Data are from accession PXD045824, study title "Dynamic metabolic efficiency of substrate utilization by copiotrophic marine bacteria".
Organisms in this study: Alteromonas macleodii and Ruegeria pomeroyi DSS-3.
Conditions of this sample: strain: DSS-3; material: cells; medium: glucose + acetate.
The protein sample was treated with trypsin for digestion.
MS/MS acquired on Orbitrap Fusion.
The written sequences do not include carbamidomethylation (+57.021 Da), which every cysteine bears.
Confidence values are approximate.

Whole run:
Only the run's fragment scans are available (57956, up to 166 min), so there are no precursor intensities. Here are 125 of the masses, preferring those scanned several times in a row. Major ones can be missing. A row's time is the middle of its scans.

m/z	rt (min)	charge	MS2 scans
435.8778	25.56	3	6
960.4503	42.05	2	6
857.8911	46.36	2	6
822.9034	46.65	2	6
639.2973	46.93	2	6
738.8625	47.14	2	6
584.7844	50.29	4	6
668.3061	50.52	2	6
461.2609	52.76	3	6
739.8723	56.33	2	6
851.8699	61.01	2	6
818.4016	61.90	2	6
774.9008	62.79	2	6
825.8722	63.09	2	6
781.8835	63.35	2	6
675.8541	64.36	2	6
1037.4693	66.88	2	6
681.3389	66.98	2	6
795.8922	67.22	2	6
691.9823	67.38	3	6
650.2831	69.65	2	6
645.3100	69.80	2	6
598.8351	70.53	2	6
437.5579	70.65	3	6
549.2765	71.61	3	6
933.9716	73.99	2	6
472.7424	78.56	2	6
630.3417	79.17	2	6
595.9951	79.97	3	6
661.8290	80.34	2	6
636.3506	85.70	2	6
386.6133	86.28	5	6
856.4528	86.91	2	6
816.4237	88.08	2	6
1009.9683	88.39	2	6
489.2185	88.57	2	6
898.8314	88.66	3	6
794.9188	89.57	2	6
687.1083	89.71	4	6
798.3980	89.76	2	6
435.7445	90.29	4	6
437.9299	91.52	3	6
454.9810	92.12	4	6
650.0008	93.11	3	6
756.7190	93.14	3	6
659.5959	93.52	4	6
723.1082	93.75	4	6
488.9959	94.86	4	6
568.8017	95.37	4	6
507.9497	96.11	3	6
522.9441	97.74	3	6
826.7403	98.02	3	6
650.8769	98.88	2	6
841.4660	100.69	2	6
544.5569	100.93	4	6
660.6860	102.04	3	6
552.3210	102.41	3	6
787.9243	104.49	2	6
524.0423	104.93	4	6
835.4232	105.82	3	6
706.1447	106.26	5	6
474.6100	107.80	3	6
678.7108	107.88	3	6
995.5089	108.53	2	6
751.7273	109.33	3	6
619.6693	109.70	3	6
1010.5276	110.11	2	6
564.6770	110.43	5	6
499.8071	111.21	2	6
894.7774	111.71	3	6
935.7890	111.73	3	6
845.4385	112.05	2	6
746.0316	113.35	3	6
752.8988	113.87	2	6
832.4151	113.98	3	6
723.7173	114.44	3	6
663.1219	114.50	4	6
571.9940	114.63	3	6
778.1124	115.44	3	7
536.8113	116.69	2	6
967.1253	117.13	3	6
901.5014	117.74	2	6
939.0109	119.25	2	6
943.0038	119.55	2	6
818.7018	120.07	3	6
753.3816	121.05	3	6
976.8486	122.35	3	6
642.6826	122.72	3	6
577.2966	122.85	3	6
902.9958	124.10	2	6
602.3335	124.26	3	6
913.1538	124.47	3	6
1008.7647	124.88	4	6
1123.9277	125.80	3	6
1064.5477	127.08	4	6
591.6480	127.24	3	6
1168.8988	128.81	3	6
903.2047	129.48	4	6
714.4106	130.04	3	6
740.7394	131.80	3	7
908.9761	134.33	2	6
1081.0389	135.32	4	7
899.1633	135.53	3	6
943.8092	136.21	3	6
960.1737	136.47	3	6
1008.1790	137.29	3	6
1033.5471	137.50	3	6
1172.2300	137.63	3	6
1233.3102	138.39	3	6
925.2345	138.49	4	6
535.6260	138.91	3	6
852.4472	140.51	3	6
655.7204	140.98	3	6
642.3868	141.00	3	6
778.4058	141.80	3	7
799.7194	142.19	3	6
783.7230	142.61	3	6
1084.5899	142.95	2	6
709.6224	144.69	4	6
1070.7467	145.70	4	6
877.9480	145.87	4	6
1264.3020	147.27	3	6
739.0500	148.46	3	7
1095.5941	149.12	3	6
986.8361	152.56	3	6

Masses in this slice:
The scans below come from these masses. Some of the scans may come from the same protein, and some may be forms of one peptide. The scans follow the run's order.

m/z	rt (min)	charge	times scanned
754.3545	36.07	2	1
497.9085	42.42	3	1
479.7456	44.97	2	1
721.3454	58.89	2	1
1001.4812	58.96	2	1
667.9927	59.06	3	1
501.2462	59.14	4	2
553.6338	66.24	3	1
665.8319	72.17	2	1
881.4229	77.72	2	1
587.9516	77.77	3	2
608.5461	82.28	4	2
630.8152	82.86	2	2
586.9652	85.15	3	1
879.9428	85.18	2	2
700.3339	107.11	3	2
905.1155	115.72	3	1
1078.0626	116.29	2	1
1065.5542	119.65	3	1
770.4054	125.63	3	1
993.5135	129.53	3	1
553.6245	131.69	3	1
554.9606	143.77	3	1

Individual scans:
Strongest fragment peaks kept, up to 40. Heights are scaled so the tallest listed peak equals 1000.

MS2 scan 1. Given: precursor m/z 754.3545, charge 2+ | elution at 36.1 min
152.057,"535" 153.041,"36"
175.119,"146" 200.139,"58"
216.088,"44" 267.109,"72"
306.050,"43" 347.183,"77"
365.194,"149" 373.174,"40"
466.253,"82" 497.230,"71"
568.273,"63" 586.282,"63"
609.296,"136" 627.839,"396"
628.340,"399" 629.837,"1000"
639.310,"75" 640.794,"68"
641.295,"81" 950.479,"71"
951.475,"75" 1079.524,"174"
First choice: NLHESLM[+15.9949]NSPGHR
Estimated confidence: probable
Other possibilities: none in contention
Protein: PaxA, putative (SPO0227, Q5LX13)
Peaks accounted for: 175.12 = y1+ | 200.14 = a2+ | 347.18 = b3-H2O+ | 365.19 = b3+ | 466.25 = y4+ | 640.79 = y11++ | 641.30 = y11++ M+1 | 950.48 = y9-CH4SO+ | 951.48 = y9-CH4SO+ M+1 | 1079.52 = y10-CH4SO+

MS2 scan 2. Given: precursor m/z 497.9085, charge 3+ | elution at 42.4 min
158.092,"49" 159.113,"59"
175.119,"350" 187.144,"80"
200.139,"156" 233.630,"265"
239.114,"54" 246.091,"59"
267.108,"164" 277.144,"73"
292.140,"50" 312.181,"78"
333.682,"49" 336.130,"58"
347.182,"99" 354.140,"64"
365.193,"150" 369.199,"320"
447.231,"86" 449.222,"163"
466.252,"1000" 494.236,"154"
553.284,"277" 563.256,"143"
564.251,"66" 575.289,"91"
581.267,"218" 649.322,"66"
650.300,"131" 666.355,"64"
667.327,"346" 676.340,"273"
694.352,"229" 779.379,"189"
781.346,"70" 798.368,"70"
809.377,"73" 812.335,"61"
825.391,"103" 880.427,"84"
Relative to scan 1, the neutral mass is about 15.99 Da lighter. Shared peaks include scan 1's b3+, y1+ and y4+.
First choice: NLHESLMNSPGHR
Estimated confidence: confident
Other possibilities: none in contention
Protein: PaxA, putative (SPO0227, Q5LX13)
Peaks accounted for: 158.09 = y1-NH3+ | 175.12 = y1+ | 200.14 = a2+ | 233.63 = y4++ | 239.11 = int. HE-CO | 246.09 = int. MN | 267.11 = int. HE | 277.14 = y5++ | 292.14 = int. PGH | 312.18 = y2+ | 336.13 = int. HES-H2O | 347.18 = b3-H2O+ | 354.14 = int. HES | 365.19 = b3+ | 369.20 = y3+ | 449.22 = y4-NH3+ | 466.25 = y4+ | 494.24 = b4+ | 553.28 = y5+ | 563.26 = b5-H2O+ | 581.27 = b5+ | 649.32 = y6-H2O+ | 650.30 = y6-NH3+ | 666.36 = a6+ | 667.33 = y6+ | 676.34 = b6-H2O+ | 694.35 = b6+ | 781.35 = y7-NH3+ | 798.37 = y7+ | 825.39 = b7+
Probable co-eluting peptide: ITGFQASNR, 2+, precursor 497.26. Ions: 447.23 = y4+ | 575.29 = y5+ | 779.38 = y7+ | 880.43 = y8+

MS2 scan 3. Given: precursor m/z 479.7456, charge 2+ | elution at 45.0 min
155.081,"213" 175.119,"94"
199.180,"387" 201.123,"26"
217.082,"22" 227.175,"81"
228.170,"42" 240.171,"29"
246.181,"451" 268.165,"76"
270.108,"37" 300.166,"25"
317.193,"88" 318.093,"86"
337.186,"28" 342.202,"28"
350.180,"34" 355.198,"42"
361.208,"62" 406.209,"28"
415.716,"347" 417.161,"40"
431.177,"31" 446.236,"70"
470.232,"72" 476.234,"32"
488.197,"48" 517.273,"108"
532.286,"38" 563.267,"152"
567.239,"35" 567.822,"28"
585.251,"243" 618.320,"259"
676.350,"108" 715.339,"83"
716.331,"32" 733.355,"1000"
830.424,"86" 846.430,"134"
First choice: GAPGLSDDVK
Estimated confidence: confident
Other possibilities: none in contention
Protein: PaxA, putative (SPO0227, Q5LX13)
Peaks accounted for: 228.17 = y2-H2O+ | 246.18 = y2+ | 268.17 = int. PGL | 318.09 = int. SDD | 355.20 = int. PGLS | 361.21 = y3+ | 415.72 = y8++ | 417.16 = int. SDDV | 431.18 = int. LSDD | 476.23 = y4+ | 563.27 = y5+ | 585.25 = int. PGLSDD | 676.35 = y6+ | 830.42 = y8+

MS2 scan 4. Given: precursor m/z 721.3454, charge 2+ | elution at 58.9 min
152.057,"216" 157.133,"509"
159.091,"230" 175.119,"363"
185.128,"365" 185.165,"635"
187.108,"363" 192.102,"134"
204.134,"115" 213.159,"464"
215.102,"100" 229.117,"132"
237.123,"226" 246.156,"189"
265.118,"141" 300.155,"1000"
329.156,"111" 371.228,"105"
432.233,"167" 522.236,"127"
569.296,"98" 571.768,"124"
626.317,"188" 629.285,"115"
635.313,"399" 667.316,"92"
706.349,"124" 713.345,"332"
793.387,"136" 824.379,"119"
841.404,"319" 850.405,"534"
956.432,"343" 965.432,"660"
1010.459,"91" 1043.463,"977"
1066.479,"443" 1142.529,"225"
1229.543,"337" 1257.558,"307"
First choice: ALDVSDQSGHWAR
Estimated confidence: confident
Other possibilities: none in contention
Protein: PD-(D/E)XK endonuclease-like domain-containing protein (SPO3872, Q5LLQ0)
Peaks accounted for: 157.13 = a2+ | 159.09 = W immonium | 175.12 = y1+ | 185.13 = b2+ | 187.11 = int. VS | 215.10 = int. DV | 229.12 = int. LD | 246.16 = y2+ | 300.16 = b3+ | 432.23 = y3+ | 522.24 = y9++ | 569.30 = y4+ | 571.77 = y10++ | 626.32 = y5+ | 629.29 = y11++ | 713.35 = y6+ | 824.38 = y7-NH3+ | 841.40 = y7+ | 956.43 = y8+ | 1010.46 = b10+ | 1043.46 = y9+ | 1142.53 = y10+ | 1257.56 = y11+

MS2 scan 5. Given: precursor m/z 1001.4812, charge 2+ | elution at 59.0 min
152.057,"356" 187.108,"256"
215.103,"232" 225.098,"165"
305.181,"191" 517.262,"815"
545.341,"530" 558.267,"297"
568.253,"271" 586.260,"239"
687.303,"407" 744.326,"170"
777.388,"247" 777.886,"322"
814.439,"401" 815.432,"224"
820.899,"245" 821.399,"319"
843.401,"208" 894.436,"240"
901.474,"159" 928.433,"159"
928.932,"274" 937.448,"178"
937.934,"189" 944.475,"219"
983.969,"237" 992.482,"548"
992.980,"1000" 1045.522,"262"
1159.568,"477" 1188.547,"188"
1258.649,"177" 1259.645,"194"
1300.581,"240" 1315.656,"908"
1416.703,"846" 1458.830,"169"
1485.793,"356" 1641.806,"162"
First choice: DVFSHTGVNGSSPGDRIEK
Estimated confidence: confident
Other possibilities: none in contention
Protein: PaxA, putative (SPO0227, Q5LX13)
Peaks accounted for: 187.11 = a2+ | 215.10 = b2+ | 225.10 = int. SH | 545.34 = y4+ | 558.27 = a5+ | 568.25 = b5-H2O+ | 586.26 = b5+ | 687.30 = b6+ | 744.33 = b7+ | 777.39 = y15++ | 777.89 = y15++ M+1 | 814.44 = y7+ | 820.90 = y16++ | 821.40 = y16++ M+1 | 843.40 = b8+ | 894.44 = y17++ | 901.47 = y8+ | 928.43 = b18++ | 928.93 = b18++ M+1 | 992.48 = precursor-H2O++ | 992.98 = precursor-NH3++ | 1045.52 = y10+ | 1159.57 = y11+ | 1258.65 = y12+ | 1259.65 = y12+ M+1 | 1315.66 = y13+ | 1416.70 = y14+

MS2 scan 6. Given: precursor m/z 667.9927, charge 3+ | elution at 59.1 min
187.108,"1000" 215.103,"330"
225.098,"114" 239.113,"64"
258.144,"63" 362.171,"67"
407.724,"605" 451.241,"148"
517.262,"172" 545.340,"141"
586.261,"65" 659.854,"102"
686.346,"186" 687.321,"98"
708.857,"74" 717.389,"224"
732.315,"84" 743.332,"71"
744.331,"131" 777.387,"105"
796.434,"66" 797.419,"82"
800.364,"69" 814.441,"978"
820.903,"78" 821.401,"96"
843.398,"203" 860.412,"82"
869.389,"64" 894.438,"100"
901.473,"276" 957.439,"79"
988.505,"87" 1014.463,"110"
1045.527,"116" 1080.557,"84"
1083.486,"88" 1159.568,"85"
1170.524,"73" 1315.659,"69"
The same neutral mass as scan 5, at another charge and at about the same time. Recurring here: that scan's y7+, y8+, y10+, y11+, y13+, y15++, y16++ and y17++.
First choice: DVFSHTGVNGSSPGDRIEK
Estimated confidence: confident
Other possibilities: none in contention
Protein: PaxA, putative (SPO0227, Q5LX13)
Peaks accounted for: 187.11 = a2+ | 215.10 = b2+ | 225.10 = int. SH | 239.11 = int. HT | 258.14 = y2-H2O+ | 362.17 = b3+ | 407.72 = y7++ | 451.24 = y8++ | 545.34 = y4+ | 586.26 = b5+ | 708.86 = y14++ | 717.39 = y6+ | 744.33 = b7+ | 777.39 = y15++ | 796.43 = y7-H2O+ | 797.42 = y7-NH3+ | 814.44 = y7+ | 820.90 = y16++ | 821.40 = y16++ M+1 | 843.40 = b8+ | 894.44 = y17++ | 901.47 = y8+ | 957.44 = b9+ | 988.51 = y9+ | 1014.46 = b10+ | 1045.53 = y10+ | 1083.49 = b11-H2O+ | 1159.57 = y11+ | 1170.52 = b12-H2O+ | 1315.66 = y13+

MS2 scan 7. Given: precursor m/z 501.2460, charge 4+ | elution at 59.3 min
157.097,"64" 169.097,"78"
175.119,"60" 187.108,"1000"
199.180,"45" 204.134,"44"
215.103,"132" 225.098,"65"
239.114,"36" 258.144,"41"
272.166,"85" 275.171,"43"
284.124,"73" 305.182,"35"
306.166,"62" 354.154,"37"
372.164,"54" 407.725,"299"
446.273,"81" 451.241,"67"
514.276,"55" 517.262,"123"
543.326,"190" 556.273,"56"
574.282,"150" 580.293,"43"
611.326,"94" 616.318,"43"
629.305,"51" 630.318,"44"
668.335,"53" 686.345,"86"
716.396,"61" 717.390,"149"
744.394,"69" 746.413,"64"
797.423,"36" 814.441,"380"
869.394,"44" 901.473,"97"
Same neutral mass as scan 6, in a different charge state and at about the same time. The peaks in common include that scan's b2+, y6+, y7+, y7++, y8+ and y8++.
First choice: DVFSHTGVNGSSPGDRIEK
Estimated confidence: probable
Other possibilities: none in contention
Protein: PaxA, putative (SPO0227, Q5LX13)
Peaks accounted for: 157.10 = int. GV | 187.11 = a2+ | 215.10 = b2+ | 225.10 = int. SH | 239.11 = int. HT | 258.14 = y2-H2O+ | 354.15 = int. FSH-H2O | 372.16 = int. FSH | 407.73 = y7++ | 451.24 = y8++ | 580.29 = y11++ | 668.34 = int. PGDRIE | 717.39 = y6+ | 797.42 = y7-NH3+ | 814.44 = y7+ | 901.47 = y8+

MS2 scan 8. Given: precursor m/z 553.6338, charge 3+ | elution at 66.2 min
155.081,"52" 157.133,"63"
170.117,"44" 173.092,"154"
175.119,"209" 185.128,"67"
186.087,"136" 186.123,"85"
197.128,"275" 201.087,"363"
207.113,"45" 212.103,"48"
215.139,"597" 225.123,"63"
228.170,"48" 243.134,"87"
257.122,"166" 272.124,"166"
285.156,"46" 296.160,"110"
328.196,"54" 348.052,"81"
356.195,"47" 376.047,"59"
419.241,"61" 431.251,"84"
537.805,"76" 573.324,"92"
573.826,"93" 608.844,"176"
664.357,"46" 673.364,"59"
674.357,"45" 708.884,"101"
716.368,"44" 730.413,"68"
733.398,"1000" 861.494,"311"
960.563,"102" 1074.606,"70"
First choice: EIAEAANVKPNTFVR
Estimated confidence: confident
Other possibilities: none in contention
Protein: SIS domain protein (SPO1591, Q5LT23)
Peaks accounted for: 157.13 = int. IA-CO | 173.09 = int. AE-CO | 175.12 = y1+ | 185.13 = int. IA | 186.09 = int. AN | 201.09 = int. AE | 212.10 = int. PN | 215.14 = a2+ | 225.12 = b2-H2O+ | 228.17 = int. VK | 243.13 = b2+ | 257.12 = int. AAN | 272.12 = int. AEA | 285.16 = int. ANV | 296.16 = b3-H2O+ | 356.20 = int. AANV | 431.25 = y7++ | 537.81 = y9++ | 573.32 = y10++ | 573.83 = y10++ M+1 | 608.84 = y11++ | 664.36 = y12-H2O++ | 673.36 = y12++ | 708.88 = y13++ | 716.37 = y6-NH3+ | 733.40 = y6+ | 861.49 = y7+ | 960.56 = y8+ | 1074.61 = y9+

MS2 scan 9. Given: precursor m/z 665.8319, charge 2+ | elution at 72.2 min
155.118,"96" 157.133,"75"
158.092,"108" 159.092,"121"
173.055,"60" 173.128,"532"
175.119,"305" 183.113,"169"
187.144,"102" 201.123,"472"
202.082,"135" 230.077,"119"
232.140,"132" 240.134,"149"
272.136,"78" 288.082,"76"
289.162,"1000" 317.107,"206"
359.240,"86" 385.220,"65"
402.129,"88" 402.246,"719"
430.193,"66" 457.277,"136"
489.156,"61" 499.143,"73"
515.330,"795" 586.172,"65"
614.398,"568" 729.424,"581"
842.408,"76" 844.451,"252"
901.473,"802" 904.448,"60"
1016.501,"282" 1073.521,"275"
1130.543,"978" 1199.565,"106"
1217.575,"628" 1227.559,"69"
First choice: LSGGDGDDVLLGGR
Estimated confidence: confident
Other possibilities: none in contention
Protein: PaxA, putative (SPO0227, Q5LX13)
Peaks accounted for: 158.09 = y1-NH3+ | 173.06 = int. GD | 173.13 = a2+ | 175.12 = y1+ | 183.11 = b2-H2O+ | 201.12 = b2+ | 202.08 = int. SGG | 230.08 = int. GGD | 232.14 = y2+ | 240.13 = b3-H2O+ | 272.14 = y3-NH3+ | 288.08 = int. DGD | 289.16 = y3+ | 317.11 = int. SGGD | 385.22 = y4-NH3+ | 402.25 = y4+ | 430.19 = b5+ | 515.33 = y5+ | 614.40 = y6+ | 729.42 = y7+ | 844.45 = y8+ | 901.47 = y9+ | 1016.50 = y10+ | 1073.52 = y11+ | 1130.54 = y12+ | 1199.57 = y13-H2O+ | 1217.58 = y13+

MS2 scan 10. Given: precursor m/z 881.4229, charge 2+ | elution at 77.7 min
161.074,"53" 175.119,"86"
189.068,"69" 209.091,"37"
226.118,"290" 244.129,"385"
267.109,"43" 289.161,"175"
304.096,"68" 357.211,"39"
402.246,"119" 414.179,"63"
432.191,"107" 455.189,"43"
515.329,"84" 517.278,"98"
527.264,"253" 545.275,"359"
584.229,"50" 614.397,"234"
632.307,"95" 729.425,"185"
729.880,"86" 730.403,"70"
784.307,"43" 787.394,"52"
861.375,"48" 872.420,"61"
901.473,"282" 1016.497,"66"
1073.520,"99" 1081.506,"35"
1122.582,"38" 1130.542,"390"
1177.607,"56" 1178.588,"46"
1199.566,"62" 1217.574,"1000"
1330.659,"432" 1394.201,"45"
Compared with scan 9, the neutral mass is about 431.18 Da heavier. The peaks in common include scan 9's y5+, y6+, y7+, y9+, y10+, y11+, y12+ and y13+. Shifted by that mass: scan 9's b2+ to 632.31 (b6+ here), b5+ to 861.38 (b9+ here).
First choice: GMDKLSGGDGDDVLLGGR
Estimated confidence: confident
Other possibilities: none in contention
Protein: PaxA, putative (SPO0227, Q5LX13)
Peaks accounted for: 161.07 = a2+ | 175.12 = y1+ | 189.07 = b2+ | 244.13 = int. DK | 289.16 = y3+ | 304.10 = b3+ | 357.21 = int. DKL | 402.25 = y4+ | 414.18 = b4-H2O+ | 432.19 = b4+ | 515.33 = y5+ | 517.28 = a5+ | 527.26 = b5-H2O+ | 545.28 = b5+ | 614.40 = y6+ | 632.31 = b6+ | 729.43 = y7+ | 729.88 = y15++ | 787.39 = y16++ | 861.38 = b9+ | 872.42 = precursor-H2O++ | 901.47 = y9+ | 1016.50 = y10+ | 1073.52 = y11+ | 1130.54 = y12+ | 1199.57 = y13-H2O+ | 1217.57 = y13+ | 1330.66 = y14+

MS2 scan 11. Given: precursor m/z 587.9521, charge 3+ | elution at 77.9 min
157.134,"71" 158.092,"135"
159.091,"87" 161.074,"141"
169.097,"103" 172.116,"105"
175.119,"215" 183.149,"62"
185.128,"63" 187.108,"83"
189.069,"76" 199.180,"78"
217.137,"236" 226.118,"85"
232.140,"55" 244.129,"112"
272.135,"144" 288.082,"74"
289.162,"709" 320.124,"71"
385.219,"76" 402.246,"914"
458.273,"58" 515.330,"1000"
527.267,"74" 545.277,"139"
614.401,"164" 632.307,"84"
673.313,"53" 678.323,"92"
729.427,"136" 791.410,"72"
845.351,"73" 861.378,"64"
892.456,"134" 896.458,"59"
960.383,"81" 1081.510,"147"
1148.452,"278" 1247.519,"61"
The same neutral mass as scan 10, in a different charge state and at about the same time. Recurring here: that scan's b6+, b9+, y1+, y3+, y4+, y5+, y6+ and y7+.
First choice: GMDKLSGGDGDDVLLGGR
Estimated confidence: confident
Other possibilities: none in contention
Protein: PaxA, putative (SPO0227, Q5LX13)
Peaks accounted for: 158.09 = y1-NH3+ | 161.07 = a2+ | 175.12 = y1+ | 189.07 = b2+ | 232.14 = y2+ | 244.13 = int. DK | 272.14 = y3-NH3+ | 288.08 = int. DGD | 289.16 = y3+ | 385.22 = y4-NH3+ | 402.25 = y4+ | 515.33 = y5+ | 527.27 = b5-H2O+ | 545.28 = b5+ | 614.40 = y6+ | 632.31 = b6+ | 729.43 = y7+ | 861.38 = b9+ | 1148.45 = b12+ | 1247.52 = b13+

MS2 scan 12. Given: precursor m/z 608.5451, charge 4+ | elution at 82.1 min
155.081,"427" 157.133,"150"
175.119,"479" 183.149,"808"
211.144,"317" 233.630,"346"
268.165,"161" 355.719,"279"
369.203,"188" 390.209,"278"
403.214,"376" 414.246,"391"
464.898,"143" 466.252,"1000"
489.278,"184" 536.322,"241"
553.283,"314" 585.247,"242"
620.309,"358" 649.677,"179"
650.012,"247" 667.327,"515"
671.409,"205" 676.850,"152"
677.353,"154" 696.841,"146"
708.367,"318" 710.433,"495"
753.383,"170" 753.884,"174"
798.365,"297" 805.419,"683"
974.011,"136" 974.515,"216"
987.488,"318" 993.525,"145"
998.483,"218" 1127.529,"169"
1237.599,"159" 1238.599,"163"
Against scan 2, the neutral mass is about 939.45 Da heavier. Shared peaks include scan 2's y1+, y3+, y4+, y4++, y5+, y6+ and y7+.
First choice: GAPGLSDDVKNLHESLMNSPGHR
Estimated confidence: probable
Other possibilities: none in contention
Protein: PaxA, putative (SPO0227, Q5LX13)
Peaks accounted for: 175.12 = y1+ | 233.63 = y4++ | 268.17 = int. PGL | 369.20 = y3+ | 466.25 = y4+ | 553.28 = y5+ | 667.33 = y6+ | 798.37 = y7+ | 998.48 = y9+ | 1127.53 = y10+

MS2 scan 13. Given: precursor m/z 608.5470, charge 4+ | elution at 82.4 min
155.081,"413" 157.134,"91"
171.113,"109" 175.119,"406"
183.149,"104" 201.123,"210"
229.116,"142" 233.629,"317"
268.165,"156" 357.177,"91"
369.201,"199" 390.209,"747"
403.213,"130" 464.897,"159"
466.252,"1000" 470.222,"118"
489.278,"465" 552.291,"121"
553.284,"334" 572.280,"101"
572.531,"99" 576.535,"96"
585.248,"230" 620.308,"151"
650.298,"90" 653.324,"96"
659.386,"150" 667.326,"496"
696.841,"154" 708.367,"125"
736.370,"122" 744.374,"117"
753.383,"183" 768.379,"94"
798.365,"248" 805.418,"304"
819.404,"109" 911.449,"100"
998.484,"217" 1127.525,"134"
Same precursor as scan 12 and at about the same time. Recurring here: that scan's y3+, y4+, y4++, y5+, y6+, y7+, y9+ and y10+.
First choice: GAPGLSDDVKNLHESLMNSPGHR
Estimated confidence: probable
Other possibilities: none in contention
Protein: PaxA, putative (SPO0227, Q5LX13)
Peaks accounted for: 155.08 = int. PG | 171.11 = int. GL | 175.12 = y1+ | 201.12 = int. LS | 233.63 = y4++ | 268.17 = int. PGL | 369.20 = y3+ | 466.25 = y4+ | 470.22 = int. PGLSD | 553.28 = y5+ | 576.54 = y21++++ | 585.25 = int. PGLSDD | 650.30 = y6-NH3+ | 667.33 = y6+ | 768.38 = y21+++ | 798.37 = y7+ | 911.45 = y8+ | 998.48 = y9+ | 1127.53 = y10+

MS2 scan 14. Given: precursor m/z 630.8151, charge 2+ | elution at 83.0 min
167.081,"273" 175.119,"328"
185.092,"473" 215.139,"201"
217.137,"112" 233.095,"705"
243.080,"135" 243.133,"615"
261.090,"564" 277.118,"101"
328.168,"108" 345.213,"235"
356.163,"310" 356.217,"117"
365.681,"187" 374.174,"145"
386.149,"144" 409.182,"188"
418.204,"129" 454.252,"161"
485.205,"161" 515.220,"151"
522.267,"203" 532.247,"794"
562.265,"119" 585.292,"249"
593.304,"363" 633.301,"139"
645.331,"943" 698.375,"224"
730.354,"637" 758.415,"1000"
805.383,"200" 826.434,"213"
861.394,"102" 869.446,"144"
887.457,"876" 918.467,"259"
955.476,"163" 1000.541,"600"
First choice: EMLELINNER
Estimated confidence: confident
Other possibilities: none in contention
Protein: PaxA, putative (SPO0227, Q5LX13)
Peaks accounted for: 175.12 = y1+ | 215.14 = int. LE-CO | 233.10 = a2+ | 243.08 = b2-H2O+ | 243.13 = int. LE | 261.09 = b2+ | 356.16 = b3-H2O+ | 356.22 = int. LEL | 374.17 = b3+ | 418.20 = y3+ | 485.21 = b4-H2O+ | 515.22 = y4-NH3+ | 532.25 = y4+ | 645.33 = y5+ | 758.42 = y6+ | 869.45 = y7-H2O+ | 887.46 = y7+ | 1000.54 = y8+
Probable co-eluting peptide: AAHEIAPDLLMPAGCPTK, 3+, precursor 631.31. Ions: 345.21 = y3+ | 409.18 = b4+ | 522.27 = b5+ | 562.27 = y5+ | 593.30 = b6+ | 633.30 = y6+ | 730.35 = y7+ | 805.38 = b8+ | 861.39 = y8+ | 918.47 = b9+

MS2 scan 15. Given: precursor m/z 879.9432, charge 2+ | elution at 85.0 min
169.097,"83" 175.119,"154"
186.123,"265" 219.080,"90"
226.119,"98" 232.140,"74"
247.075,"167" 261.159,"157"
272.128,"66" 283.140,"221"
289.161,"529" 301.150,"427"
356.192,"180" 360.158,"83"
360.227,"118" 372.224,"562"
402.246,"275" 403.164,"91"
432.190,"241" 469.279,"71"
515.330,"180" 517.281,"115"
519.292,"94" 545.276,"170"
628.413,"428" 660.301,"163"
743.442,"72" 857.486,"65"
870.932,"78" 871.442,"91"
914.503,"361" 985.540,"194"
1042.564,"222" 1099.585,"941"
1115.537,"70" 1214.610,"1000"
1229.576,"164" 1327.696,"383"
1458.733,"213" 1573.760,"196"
First choice: GKDMLDGGAGNDLLIGGR
Estimated confidence: confident
Other possibilities: none in contention
Protein: PaxA, putative (SPO0227, Q5LX13)
Peaks accounted for: 169.10 = b2-NH3+ | 175.12 = y1+ | 186.12 = b2+ | 219.08 = int. DM-CO | 232.14 = y2+ | 247.08 = int. DM | 283.14 = b3-H2O+ | 289.16 = y3+ | 301.15 = b3+ | 360.16 = int. DML | 402.25 = y4+ | 432.19 = b4+ | 515.33 = y5+ | 517.28 = a5+ | 545.28 = b5+ | 628.41 = y6+ | 660.30 = b6+ | 743.44 = y7+ | 857.49 = y8+ | 870.93 = precursor-H2O++ | 914.50 = y9+ | 985.54 = y10+ | 1042.56 = y11+ | 1099.59 = y12+ | 1214.61 = y13+ | 1327.70 = y14+ | 1458.73 = y15+ | 1573.76 = y16+

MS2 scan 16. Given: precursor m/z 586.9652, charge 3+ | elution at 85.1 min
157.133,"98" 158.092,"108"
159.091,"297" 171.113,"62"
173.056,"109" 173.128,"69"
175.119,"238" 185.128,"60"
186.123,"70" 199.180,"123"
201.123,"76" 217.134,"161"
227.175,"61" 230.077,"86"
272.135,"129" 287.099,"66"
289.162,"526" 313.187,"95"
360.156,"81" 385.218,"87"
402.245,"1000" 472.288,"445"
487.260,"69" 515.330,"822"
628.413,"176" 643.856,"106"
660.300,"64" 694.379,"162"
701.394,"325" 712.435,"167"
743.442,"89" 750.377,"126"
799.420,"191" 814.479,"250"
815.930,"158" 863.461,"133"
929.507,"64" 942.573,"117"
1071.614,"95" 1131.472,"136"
The same neutral mass as scan 15, in a different charge state and at about the same time. The peaks in common include scan 15's b2+, b6+, y1+, y3+, y4+, y5+, y6+ and y7+.
First choice: GKDMLDGGAGNDLLIGGR
Estimated confidence: probable
Other possibilities: none in contention
Protein: PaxA, putative (SPO0227, Q5LX13)
Peaks accounted for: 158.09 = y1-NH3+ | 171.11 = int. IG | 173.06 = int. DG | 175.12 = y1+ | 186.12 = b2+ | 199.18 = int. LL-CO | 227.18 = int. LL | 230.08 = int. ND | 272.14 = y3-NH3+ | 287.10 = int. GND | 289.16 = y3+ | 360.16 = int. DML | 385.22 = y4-NH3+ | 402.25 = y4+ | 515.33 = y5+ | 628.41 = y6+ | 660.30 = b6+ | 743.44 = y7+ | 1131.47 = b12+

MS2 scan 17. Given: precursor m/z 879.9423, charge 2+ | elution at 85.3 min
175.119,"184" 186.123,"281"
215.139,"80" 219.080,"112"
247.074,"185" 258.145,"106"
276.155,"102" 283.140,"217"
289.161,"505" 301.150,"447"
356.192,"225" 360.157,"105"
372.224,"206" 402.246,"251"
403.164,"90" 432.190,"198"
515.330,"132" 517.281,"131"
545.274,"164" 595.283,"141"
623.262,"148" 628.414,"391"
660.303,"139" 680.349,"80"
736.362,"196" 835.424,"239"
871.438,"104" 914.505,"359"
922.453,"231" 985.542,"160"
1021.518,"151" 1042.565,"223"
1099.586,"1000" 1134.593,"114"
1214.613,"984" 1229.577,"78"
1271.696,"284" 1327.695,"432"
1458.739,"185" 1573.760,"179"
Same precursor as scan 15 and at about the same time. Recurring here: scan 15's y9+, y10+, y11+, y12+, y13+, y14+, y15+ and y16+.
First choice: GKDMLDGGAGNDLLIGGR
Estimated confidence: confident
Other possibilities: none in contention
Protein: PaxA, putative (SPO0227, Q5LX13)
Peaks accounted for: 175.12 = y1+ | 186.12 = b2+ | 219.08 = int. DM-CO | 247.07 = int. DM | 283.14 = b3-H2O+ | 289.16 = y3+ | 301.15 = b3+ | 360.16 = int. DML | 402.25 = y4+ | 432.19 = b4+ | 515.33 = y5+ | 517.28 = a5+ | 545.27 = b5+ | 628.41 = y6+ | 660.30 = b6+ | 871.44 = precursor-NH3++ | 914.51 = y9+ | 985.54 = y10+ | 1042.57 = y11+ | 1099.59 = y12+ | 1214.61 = y13+ | 1327.70 = y14+ | 1458.74 = y15+ | 1573.76 = y16+
Probable co-eluting peptide: IEGDAHLVSPDFSLEK, 2+, precursor 878.94. Ions: 276.16 = y2+ | 736.36 = b7+ | 835.42 = y7+ | 922.45 = y8+ | 1021.52 = y9+

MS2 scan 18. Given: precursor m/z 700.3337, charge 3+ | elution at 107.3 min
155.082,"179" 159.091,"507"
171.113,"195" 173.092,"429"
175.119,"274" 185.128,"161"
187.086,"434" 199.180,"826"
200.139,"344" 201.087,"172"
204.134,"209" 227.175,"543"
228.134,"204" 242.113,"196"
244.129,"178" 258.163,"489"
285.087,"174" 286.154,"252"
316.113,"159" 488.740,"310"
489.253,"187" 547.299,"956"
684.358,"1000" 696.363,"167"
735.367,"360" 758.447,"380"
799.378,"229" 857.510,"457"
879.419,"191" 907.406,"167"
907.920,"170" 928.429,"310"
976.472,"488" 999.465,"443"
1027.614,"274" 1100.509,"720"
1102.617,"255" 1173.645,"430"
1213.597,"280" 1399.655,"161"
First choice: VWDGLEDALTAEDHPQFR
Estimated confidence: confident
Other possibilities: none in contention
Protein: PD-(D/E)XK endonuclease-like domain-containing protein (SPO3872, Q5LLQ0)
Peaks accounted for: 155.08 = int. TA-H2O | 159.09 = W immonium | 171.11 = int. GL | 173.09 = int. TA | 175.12 = y1+ | 185.13 = int. AL | 201.09 = int. AE | 258.16 = a2+ | 286.15 = b2+ | 316.11 = int. EDA | 547.30 = y4+ | 684.36 = y5+ | 799.38 = y6+ | 907.41 = y16++ | 928.43 = y7+ | 999.47 = b9+ | 1100.51 = b10+ | 1213.60 = y10+ | 1399.66 = y12+

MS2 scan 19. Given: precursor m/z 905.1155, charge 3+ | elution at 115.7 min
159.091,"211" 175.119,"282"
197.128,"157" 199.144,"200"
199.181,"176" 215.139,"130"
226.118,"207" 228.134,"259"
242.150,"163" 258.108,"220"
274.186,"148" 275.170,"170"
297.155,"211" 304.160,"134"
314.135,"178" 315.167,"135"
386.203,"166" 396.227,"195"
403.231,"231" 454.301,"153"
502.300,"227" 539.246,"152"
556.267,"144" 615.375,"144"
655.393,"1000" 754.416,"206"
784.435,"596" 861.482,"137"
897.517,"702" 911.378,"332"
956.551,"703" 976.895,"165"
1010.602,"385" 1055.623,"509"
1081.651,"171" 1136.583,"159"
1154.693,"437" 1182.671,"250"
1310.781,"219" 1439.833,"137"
First choice: GGVTVNCICPGWTETAILEPQIAAR
Estimated confidence: probable
Other possibilities: none in contention
Protein: 3-hydroxybutyrate dehydrogenase, putative (SPO1015, Q5LUN8)
Peaks accounted for: 159.09 = W immonium | 175.12 = y1+ | 297.16 = b4-H2O+ | 315.17 = b4+ | 396.23 = b5-H2O+ | 655.39 = y6+ | 784.44 = y7+ | 897.52 = y8+ | 1010.60 = y9+ | 1081.65 = y10+ | 1182.67 = y11+
Probable co-eluting peptide: AAVQEGVVVGGGVALVQAGK, 2+, precursor 905.01. Ions: 242.15 = b3+ | 275.17 = y3+ | 403.23 = y4+ | 502.30 = y5+ | 754.42 = b8+ | 956.55 = y11+ | 1055.62 = y12+ | 1154.69 = y13+ | 1310.78 = y15+ | 1439.83 = y16+

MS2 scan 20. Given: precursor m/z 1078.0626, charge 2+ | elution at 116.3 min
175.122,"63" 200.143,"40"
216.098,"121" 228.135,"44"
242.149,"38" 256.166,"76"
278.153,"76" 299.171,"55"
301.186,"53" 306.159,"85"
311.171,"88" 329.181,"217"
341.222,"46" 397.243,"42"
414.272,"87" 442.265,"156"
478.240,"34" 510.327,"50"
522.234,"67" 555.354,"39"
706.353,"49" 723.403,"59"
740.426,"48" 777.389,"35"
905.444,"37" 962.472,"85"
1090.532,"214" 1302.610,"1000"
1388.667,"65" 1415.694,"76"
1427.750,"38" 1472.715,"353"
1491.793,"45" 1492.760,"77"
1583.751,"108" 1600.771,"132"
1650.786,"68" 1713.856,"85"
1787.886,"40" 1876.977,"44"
First choice: LTNLLQGLPDQGGAAALSEMR
Estimated confidence: confident
Other possibilities: none in contention
Protein: PD-(D/E)XK endonuclease-like domain-containing protein (SPO3872, Q5LLQ0)
Peaks accounted for: 216.10 = int. TN | 228.14 = int. NL | 242.15 = int. LQ | 256.17 = int. AAL | 299.17 = int. LQG | 301.19 = a3+ | 306.16 = y2+ | 311.17 = b3-H2O+ | 329.18 = b3+ | 414.27 = a4+ | 442.27 = b4+ | 522.23 = y4+ | 555.35 = b5+ | 706.35 = y6+ | 723.40 = b7-NH3+ | 740.43 = b7+ | 777.39 = y7+ | 905.44 = y9+ | 962.47 = y10+ | 1090.53 = y11+ | 1302.61 = y13+ | 1415.69 = y14+ | 1472.72 = y15+ | 1583.75 = y16-NH3+ | 1600.77 = y16+ | 1713.86 = y17+

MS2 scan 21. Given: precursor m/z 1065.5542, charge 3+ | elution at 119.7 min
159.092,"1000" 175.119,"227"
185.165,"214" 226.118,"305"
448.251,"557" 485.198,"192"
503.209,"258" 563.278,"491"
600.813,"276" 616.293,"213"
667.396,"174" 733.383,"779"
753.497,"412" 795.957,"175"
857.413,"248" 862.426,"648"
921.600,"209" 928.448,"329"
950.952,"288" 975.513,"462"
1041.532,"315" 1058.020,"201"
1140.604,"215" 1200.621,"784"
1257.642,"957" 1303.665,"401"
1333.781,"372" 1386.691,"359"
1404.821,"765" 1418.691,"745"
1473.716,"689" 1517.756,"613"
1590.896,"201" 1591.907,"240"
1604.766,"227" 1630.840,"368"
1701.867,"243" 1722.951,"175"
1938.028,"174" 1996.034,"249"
First choice: LVSLALRPAPVTDAWMSEGPQLEGIDTATR
Estimated confidence: confident
Other possibilities: none in contention
Protein: PD-(D/E)XK endonuclease-like domain-containing protein (SPO3872, Q5LLQ0)
Peaks accounted for: 159.09 = W immonium | 175.12 = y1+ | 185.17 = a2+ | 226.12 = int. PQ | 448.25 = y4+ | 563.28 = y5+ | 600.81 = y11++ | 667.40 = b13++ | 733.38 = y7+ | 753.50 = b7+ | 795.96 = b15++ | 862.43 = y8+ | 975.51 = y9+ | 1200.62 = y11+ | 1257.64 = y12+ | 1333.78 = b13+ | 1386.69 = y13+ | 1404.82 = b14+ | 1473.72 = y14+ | 1590.90 = b15+ | 1591.91 = b15+ M+1 | 1604.77 = y15+ | 1938.03 = b18+

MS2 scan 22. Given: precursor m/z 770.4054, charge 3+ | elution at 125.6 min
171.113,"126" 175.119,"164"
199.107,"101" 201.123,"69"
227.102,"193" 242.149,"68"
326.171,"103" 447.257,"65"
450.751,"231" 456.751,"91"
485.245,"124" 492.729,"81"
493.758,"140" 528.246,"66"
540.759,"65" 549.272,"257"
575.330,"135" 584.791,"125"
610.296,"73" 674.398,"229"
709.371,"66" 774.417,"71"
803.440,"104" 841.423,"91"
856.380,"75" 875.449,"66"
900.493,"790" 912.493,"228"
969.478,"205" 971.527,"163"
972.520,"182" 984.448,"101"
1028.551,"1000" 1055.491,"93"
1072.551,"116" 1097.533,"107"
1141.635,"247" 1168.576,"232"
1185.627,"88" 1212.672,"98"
First choice: IGLSAHDFQQAIGAPEVWLTR
Estimated confidence: confident
Other possibilities: none in contention
Protein: PD-(D/E)XK endonuclease-like domain-containing protein (SPO3872, Q5LLQ0)
Peaks accounted for: 171.11 = b2+ | 175.12 = y1+ | 199.11 = int. PE-CO | 201.12 = int. LS | 227.10 = int. PE | 242.15 = int. AIG | 326.17 = int. PEV | 450.75 = y7++ | 485.25 = b9++ | 540.76 = b10-NH3++ | 549.27 = b10++ | 575.33 = y4+ | 584.79 = b11++ | 674.40 = y5+ | 803.44 = y6+ | 841.42 = b8+ | 900.49 = y7+ | 969.48 = b9+ | 971.53 = y8+ | 1028.55 = y9+ | 1097.53 = b10+ | 1141.64 = y10+ | 1168.58 = b11+ | 1212.67 = y11+

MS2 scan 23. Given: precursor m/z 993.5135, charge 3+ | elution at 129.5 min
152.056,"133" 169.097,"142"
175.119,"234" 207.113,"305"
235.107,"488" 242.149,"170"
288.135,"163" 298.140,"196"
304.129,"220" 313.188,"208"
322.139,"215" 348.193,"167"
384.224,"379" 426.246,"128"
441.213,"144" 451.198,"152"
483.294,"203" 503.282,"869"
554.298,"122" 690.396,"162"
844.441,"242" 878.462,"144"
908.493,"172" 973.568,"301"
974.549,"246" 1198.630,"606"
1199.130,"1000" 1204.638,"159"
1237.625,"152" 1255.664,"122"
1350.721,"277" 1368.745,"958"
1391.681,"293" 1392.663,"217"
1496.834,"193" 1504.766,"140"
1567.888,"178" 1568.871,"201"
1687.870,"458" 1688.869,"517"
First choice: YASFLPAEMTDALAKPEGSALEGGLVLAR as its M+1 isotope
Estimated confidence: probable
Other possibilities: none in contention
Protein: BadF/BadG/BcrA/BcrD ATPase family protein (SPO1841, Q5LSC7)
Peaks accounted for: 169.10 = int. PA | 175.12 = y1+ | 207.11 = a2+ | 235.11 = b2+ | 298.14 = int. PAE | 304.13 = b3-H2O+ | 322.14 = b3+ | 348.19 = int. SFL | 451.20 = b4-H2O+ | 1198.63 = y24++ | 1199.13 = y24++ M+1 | 1368.75 = y14+ | 1496.83 = y15+ | 1567.89 = y16+

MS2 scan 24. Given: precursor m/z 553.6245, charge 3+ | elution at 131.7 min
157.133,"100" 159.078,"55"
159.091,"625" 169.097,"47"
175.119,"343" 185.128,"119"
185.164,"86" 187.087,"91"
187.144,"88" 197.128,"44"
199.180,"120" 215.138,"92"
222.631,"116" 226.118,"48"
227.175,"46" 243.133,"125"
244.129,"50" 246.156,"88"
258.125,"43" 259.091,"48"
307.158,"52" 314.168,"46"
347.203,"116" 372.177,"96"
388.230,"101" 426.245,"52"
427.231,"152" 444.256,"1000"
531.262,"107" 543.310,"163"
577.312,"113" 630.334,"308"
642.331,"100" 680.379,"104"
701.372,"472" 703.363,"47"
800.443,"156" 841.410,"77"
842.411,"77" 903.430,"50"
First choice: AATMLEELVAWPTAR
Estimated confidence: confident
Other possibilities: none in contention
Protein: PD-(D/E)XK endonuclease-like domain-containing protein (SPO3872, Q5LLQ0)
Peaks accounted for: 159.09 = W immonium | 175.12 = y1+ | 215.14 = int. LE-CO | 222.63 = y4++ | 226.12 = b3-H2O+ | 243.13 = int. LE | 244.13 = b3+ | 246.16 = y2+ | 258.13 = int. AW | 259.09 = int. EE | 307.16 = y5-NH3++ | 347.20 = y3+ | 372.18 = int. LEE | 426.25 = y4-H2O+ | 427.23 = y4-NH3+ | 444.26 = y4+ | 630.33 = y5+ | 701.37 = y6+ | 800.44 = y7+ | 841.41 = b8-H2O+ | 842.41 = b8-H2O+ M+1

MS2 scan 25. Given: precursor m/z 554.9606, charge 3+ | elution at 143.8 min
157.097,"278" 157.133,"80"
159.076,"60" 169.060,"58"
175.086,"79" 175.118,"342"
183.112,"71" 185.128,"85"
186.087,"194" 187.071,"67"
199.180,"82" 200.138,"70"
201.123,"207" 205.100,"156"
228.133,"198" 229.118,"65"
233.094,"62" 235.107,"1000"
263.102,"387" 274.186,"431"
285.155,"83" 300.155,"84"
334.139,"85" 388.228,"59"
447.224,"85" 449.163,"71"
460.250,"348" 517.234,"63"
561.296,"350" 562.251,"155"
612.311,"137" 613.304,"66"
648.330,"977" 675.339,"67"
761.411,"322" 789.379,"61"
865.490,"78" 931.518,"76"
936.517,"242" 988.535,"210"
First choice: DFADLLGGLLSTGEVR
Estimated confidence: confident
Other possibilities: none in contention
Protein: PD-(D/E)XK endonuclease-like domain-containing protein (SPO3872, Q5LLQ0)
Peaks accounted for: 159.08 = int. TG | 175.12 = y1+ | 183.11 = int. LS-H2O | 187.07 = int. AD | 201.12 = int. LS | 228.13 = int. LGG | 229.12 = int. DL | 235.11 = a2+ | 263.10 = b2+ | 274.19 = y2+ | 300.16 = int. ADL | 334.14 = b3+ | 447.22 = int. FADL | 449.16 = b4+ | 460.25 = y4+ | 561.30 = y5+ | 562.25 = b5+ | 648.33 = y6+ | 675.34 = b6+ | 761.41 = y7+ | 789.38 = b8+ | 931.52 = y9+ | 988.54 = y10+

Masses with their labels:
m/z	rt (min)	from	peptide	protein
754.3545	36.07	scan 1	NLHESLM[+15.9949]NSPGHR	PaxA, putative (Q5LX13)
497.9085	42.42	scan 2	NLHESLMNSPGHR	PaxA, putative (Q5LX13)
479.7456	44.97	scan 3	GAPGLSDDVK	PaxA, putative (Q5LX13)
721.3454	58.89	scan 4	ALDVSDQSGHWAR	PD-(D/E)XK endonuclease-like domain-containing protein (Q5LLQ0)
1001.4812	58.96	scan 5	DVFSHTGVNGSSPGDRIEK	PaxA, putative (Q5LX13)
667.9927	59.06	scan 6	DVFSHTGVNGSSPGDRIEK	PaxA, putative (Q5LX13)
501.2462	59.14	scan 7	DVFSHTGVNGSSPGDRIEK	PaxA, putative (Q5LX13)
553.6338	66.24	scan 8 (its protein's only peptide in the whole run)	EIAEAANVKPNTFVR	SIS domain protein (Q5LT23) (rests on one peptide)
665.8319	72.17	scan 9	LSGGDGDDVLLGGR	PaxA, putative (Q5LX13)
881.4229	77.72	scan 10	GMDKLSGGDGDDVLLGGR	PaxA, putative (Q5LX13)
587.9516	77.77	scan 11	GMDKLSGGDGDDVLLGGR	PaxA, putative (Q5LX13)
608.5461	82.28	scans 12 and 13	GAPGLSDDVKNLHESLMNSPGHR	PaxA, putative (Q5LX13)
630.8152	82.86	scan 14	EMLELINNER	PaxA, putative (Q5LX13)
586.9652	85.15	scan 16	GKDMLDGGAGNDLLIGGR	PaxA, putative (Q5LX13)
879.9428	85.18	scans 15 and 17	GKDMLDGGAGNDLLIGGR	PaxA, putative (Q5LX13)
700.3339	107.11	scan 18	VWDGLEDALTAEDHPQFR	PD-(D/E)XK endonuclease-like domain-containing protein (Q5LLQ0)
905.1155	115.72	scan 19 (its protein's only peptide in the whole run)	GGVTVNCICPGWTETAILEPQIAAR	3-hydroxybutyrate dehydrogenase, putative (Q5LUN8) (rests on one peptide)
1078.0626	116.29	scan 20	LTNLLQGLPDQGGAAALSEMR	PD-(D/E)XK endonuclease-like domain-containing protein (Q5LLQ0)
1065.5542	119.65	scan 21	LVSLALRPAPVTDAWMSEGPQLEGIDTATR	PD-(D/E)XK endonuclease-like domain-containing protein (Q5LLQ0)
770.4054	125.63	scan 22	IGLSAHDFQQAIGAPEVWLTR	PD-(D/E)XK endonuclease-like domain-containing protein (Q5LLQ0)
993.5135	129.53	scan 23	YASFLPAEMTDALAKPEGSALEGGLVLAR as its M+1 isotope	BadF/BadG/BcrA/BcrD ATPase family protein (Q5LSC7)
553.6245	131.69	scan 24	AATMLEELVAWPTAR	PD-(D/E)XK endonuclease-like domain-containing protein (Q5LLQ0)
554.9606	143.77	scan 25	DFADLLGGLLSTGEVR	PD-(D/E)XK endonuclease-like domain-containing protein (Q5LLQ0)

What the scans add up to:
- Scans 1, 2, 3, 5, 6, 7, 9, 10, 11, 12, 13, 14, 15, 16 and 17: 8 peptides of PaxA, putative (SPO0227, Q5LX13). These scans cover residues 10-19, 48-66, 88-110 and 324-359 of its 456 residues.
- Scans 4, 18, 20, 21, 22, 24 and 25: 7 peptides of PD-(D/E)XK endonuclease-like domain-containing protein (SPO3872, Q5LLQ0). These scans cover residues 144-156, 241-258, 289-318, 535-550, 612-632, 650-670 and 777-791 of its 975 residues.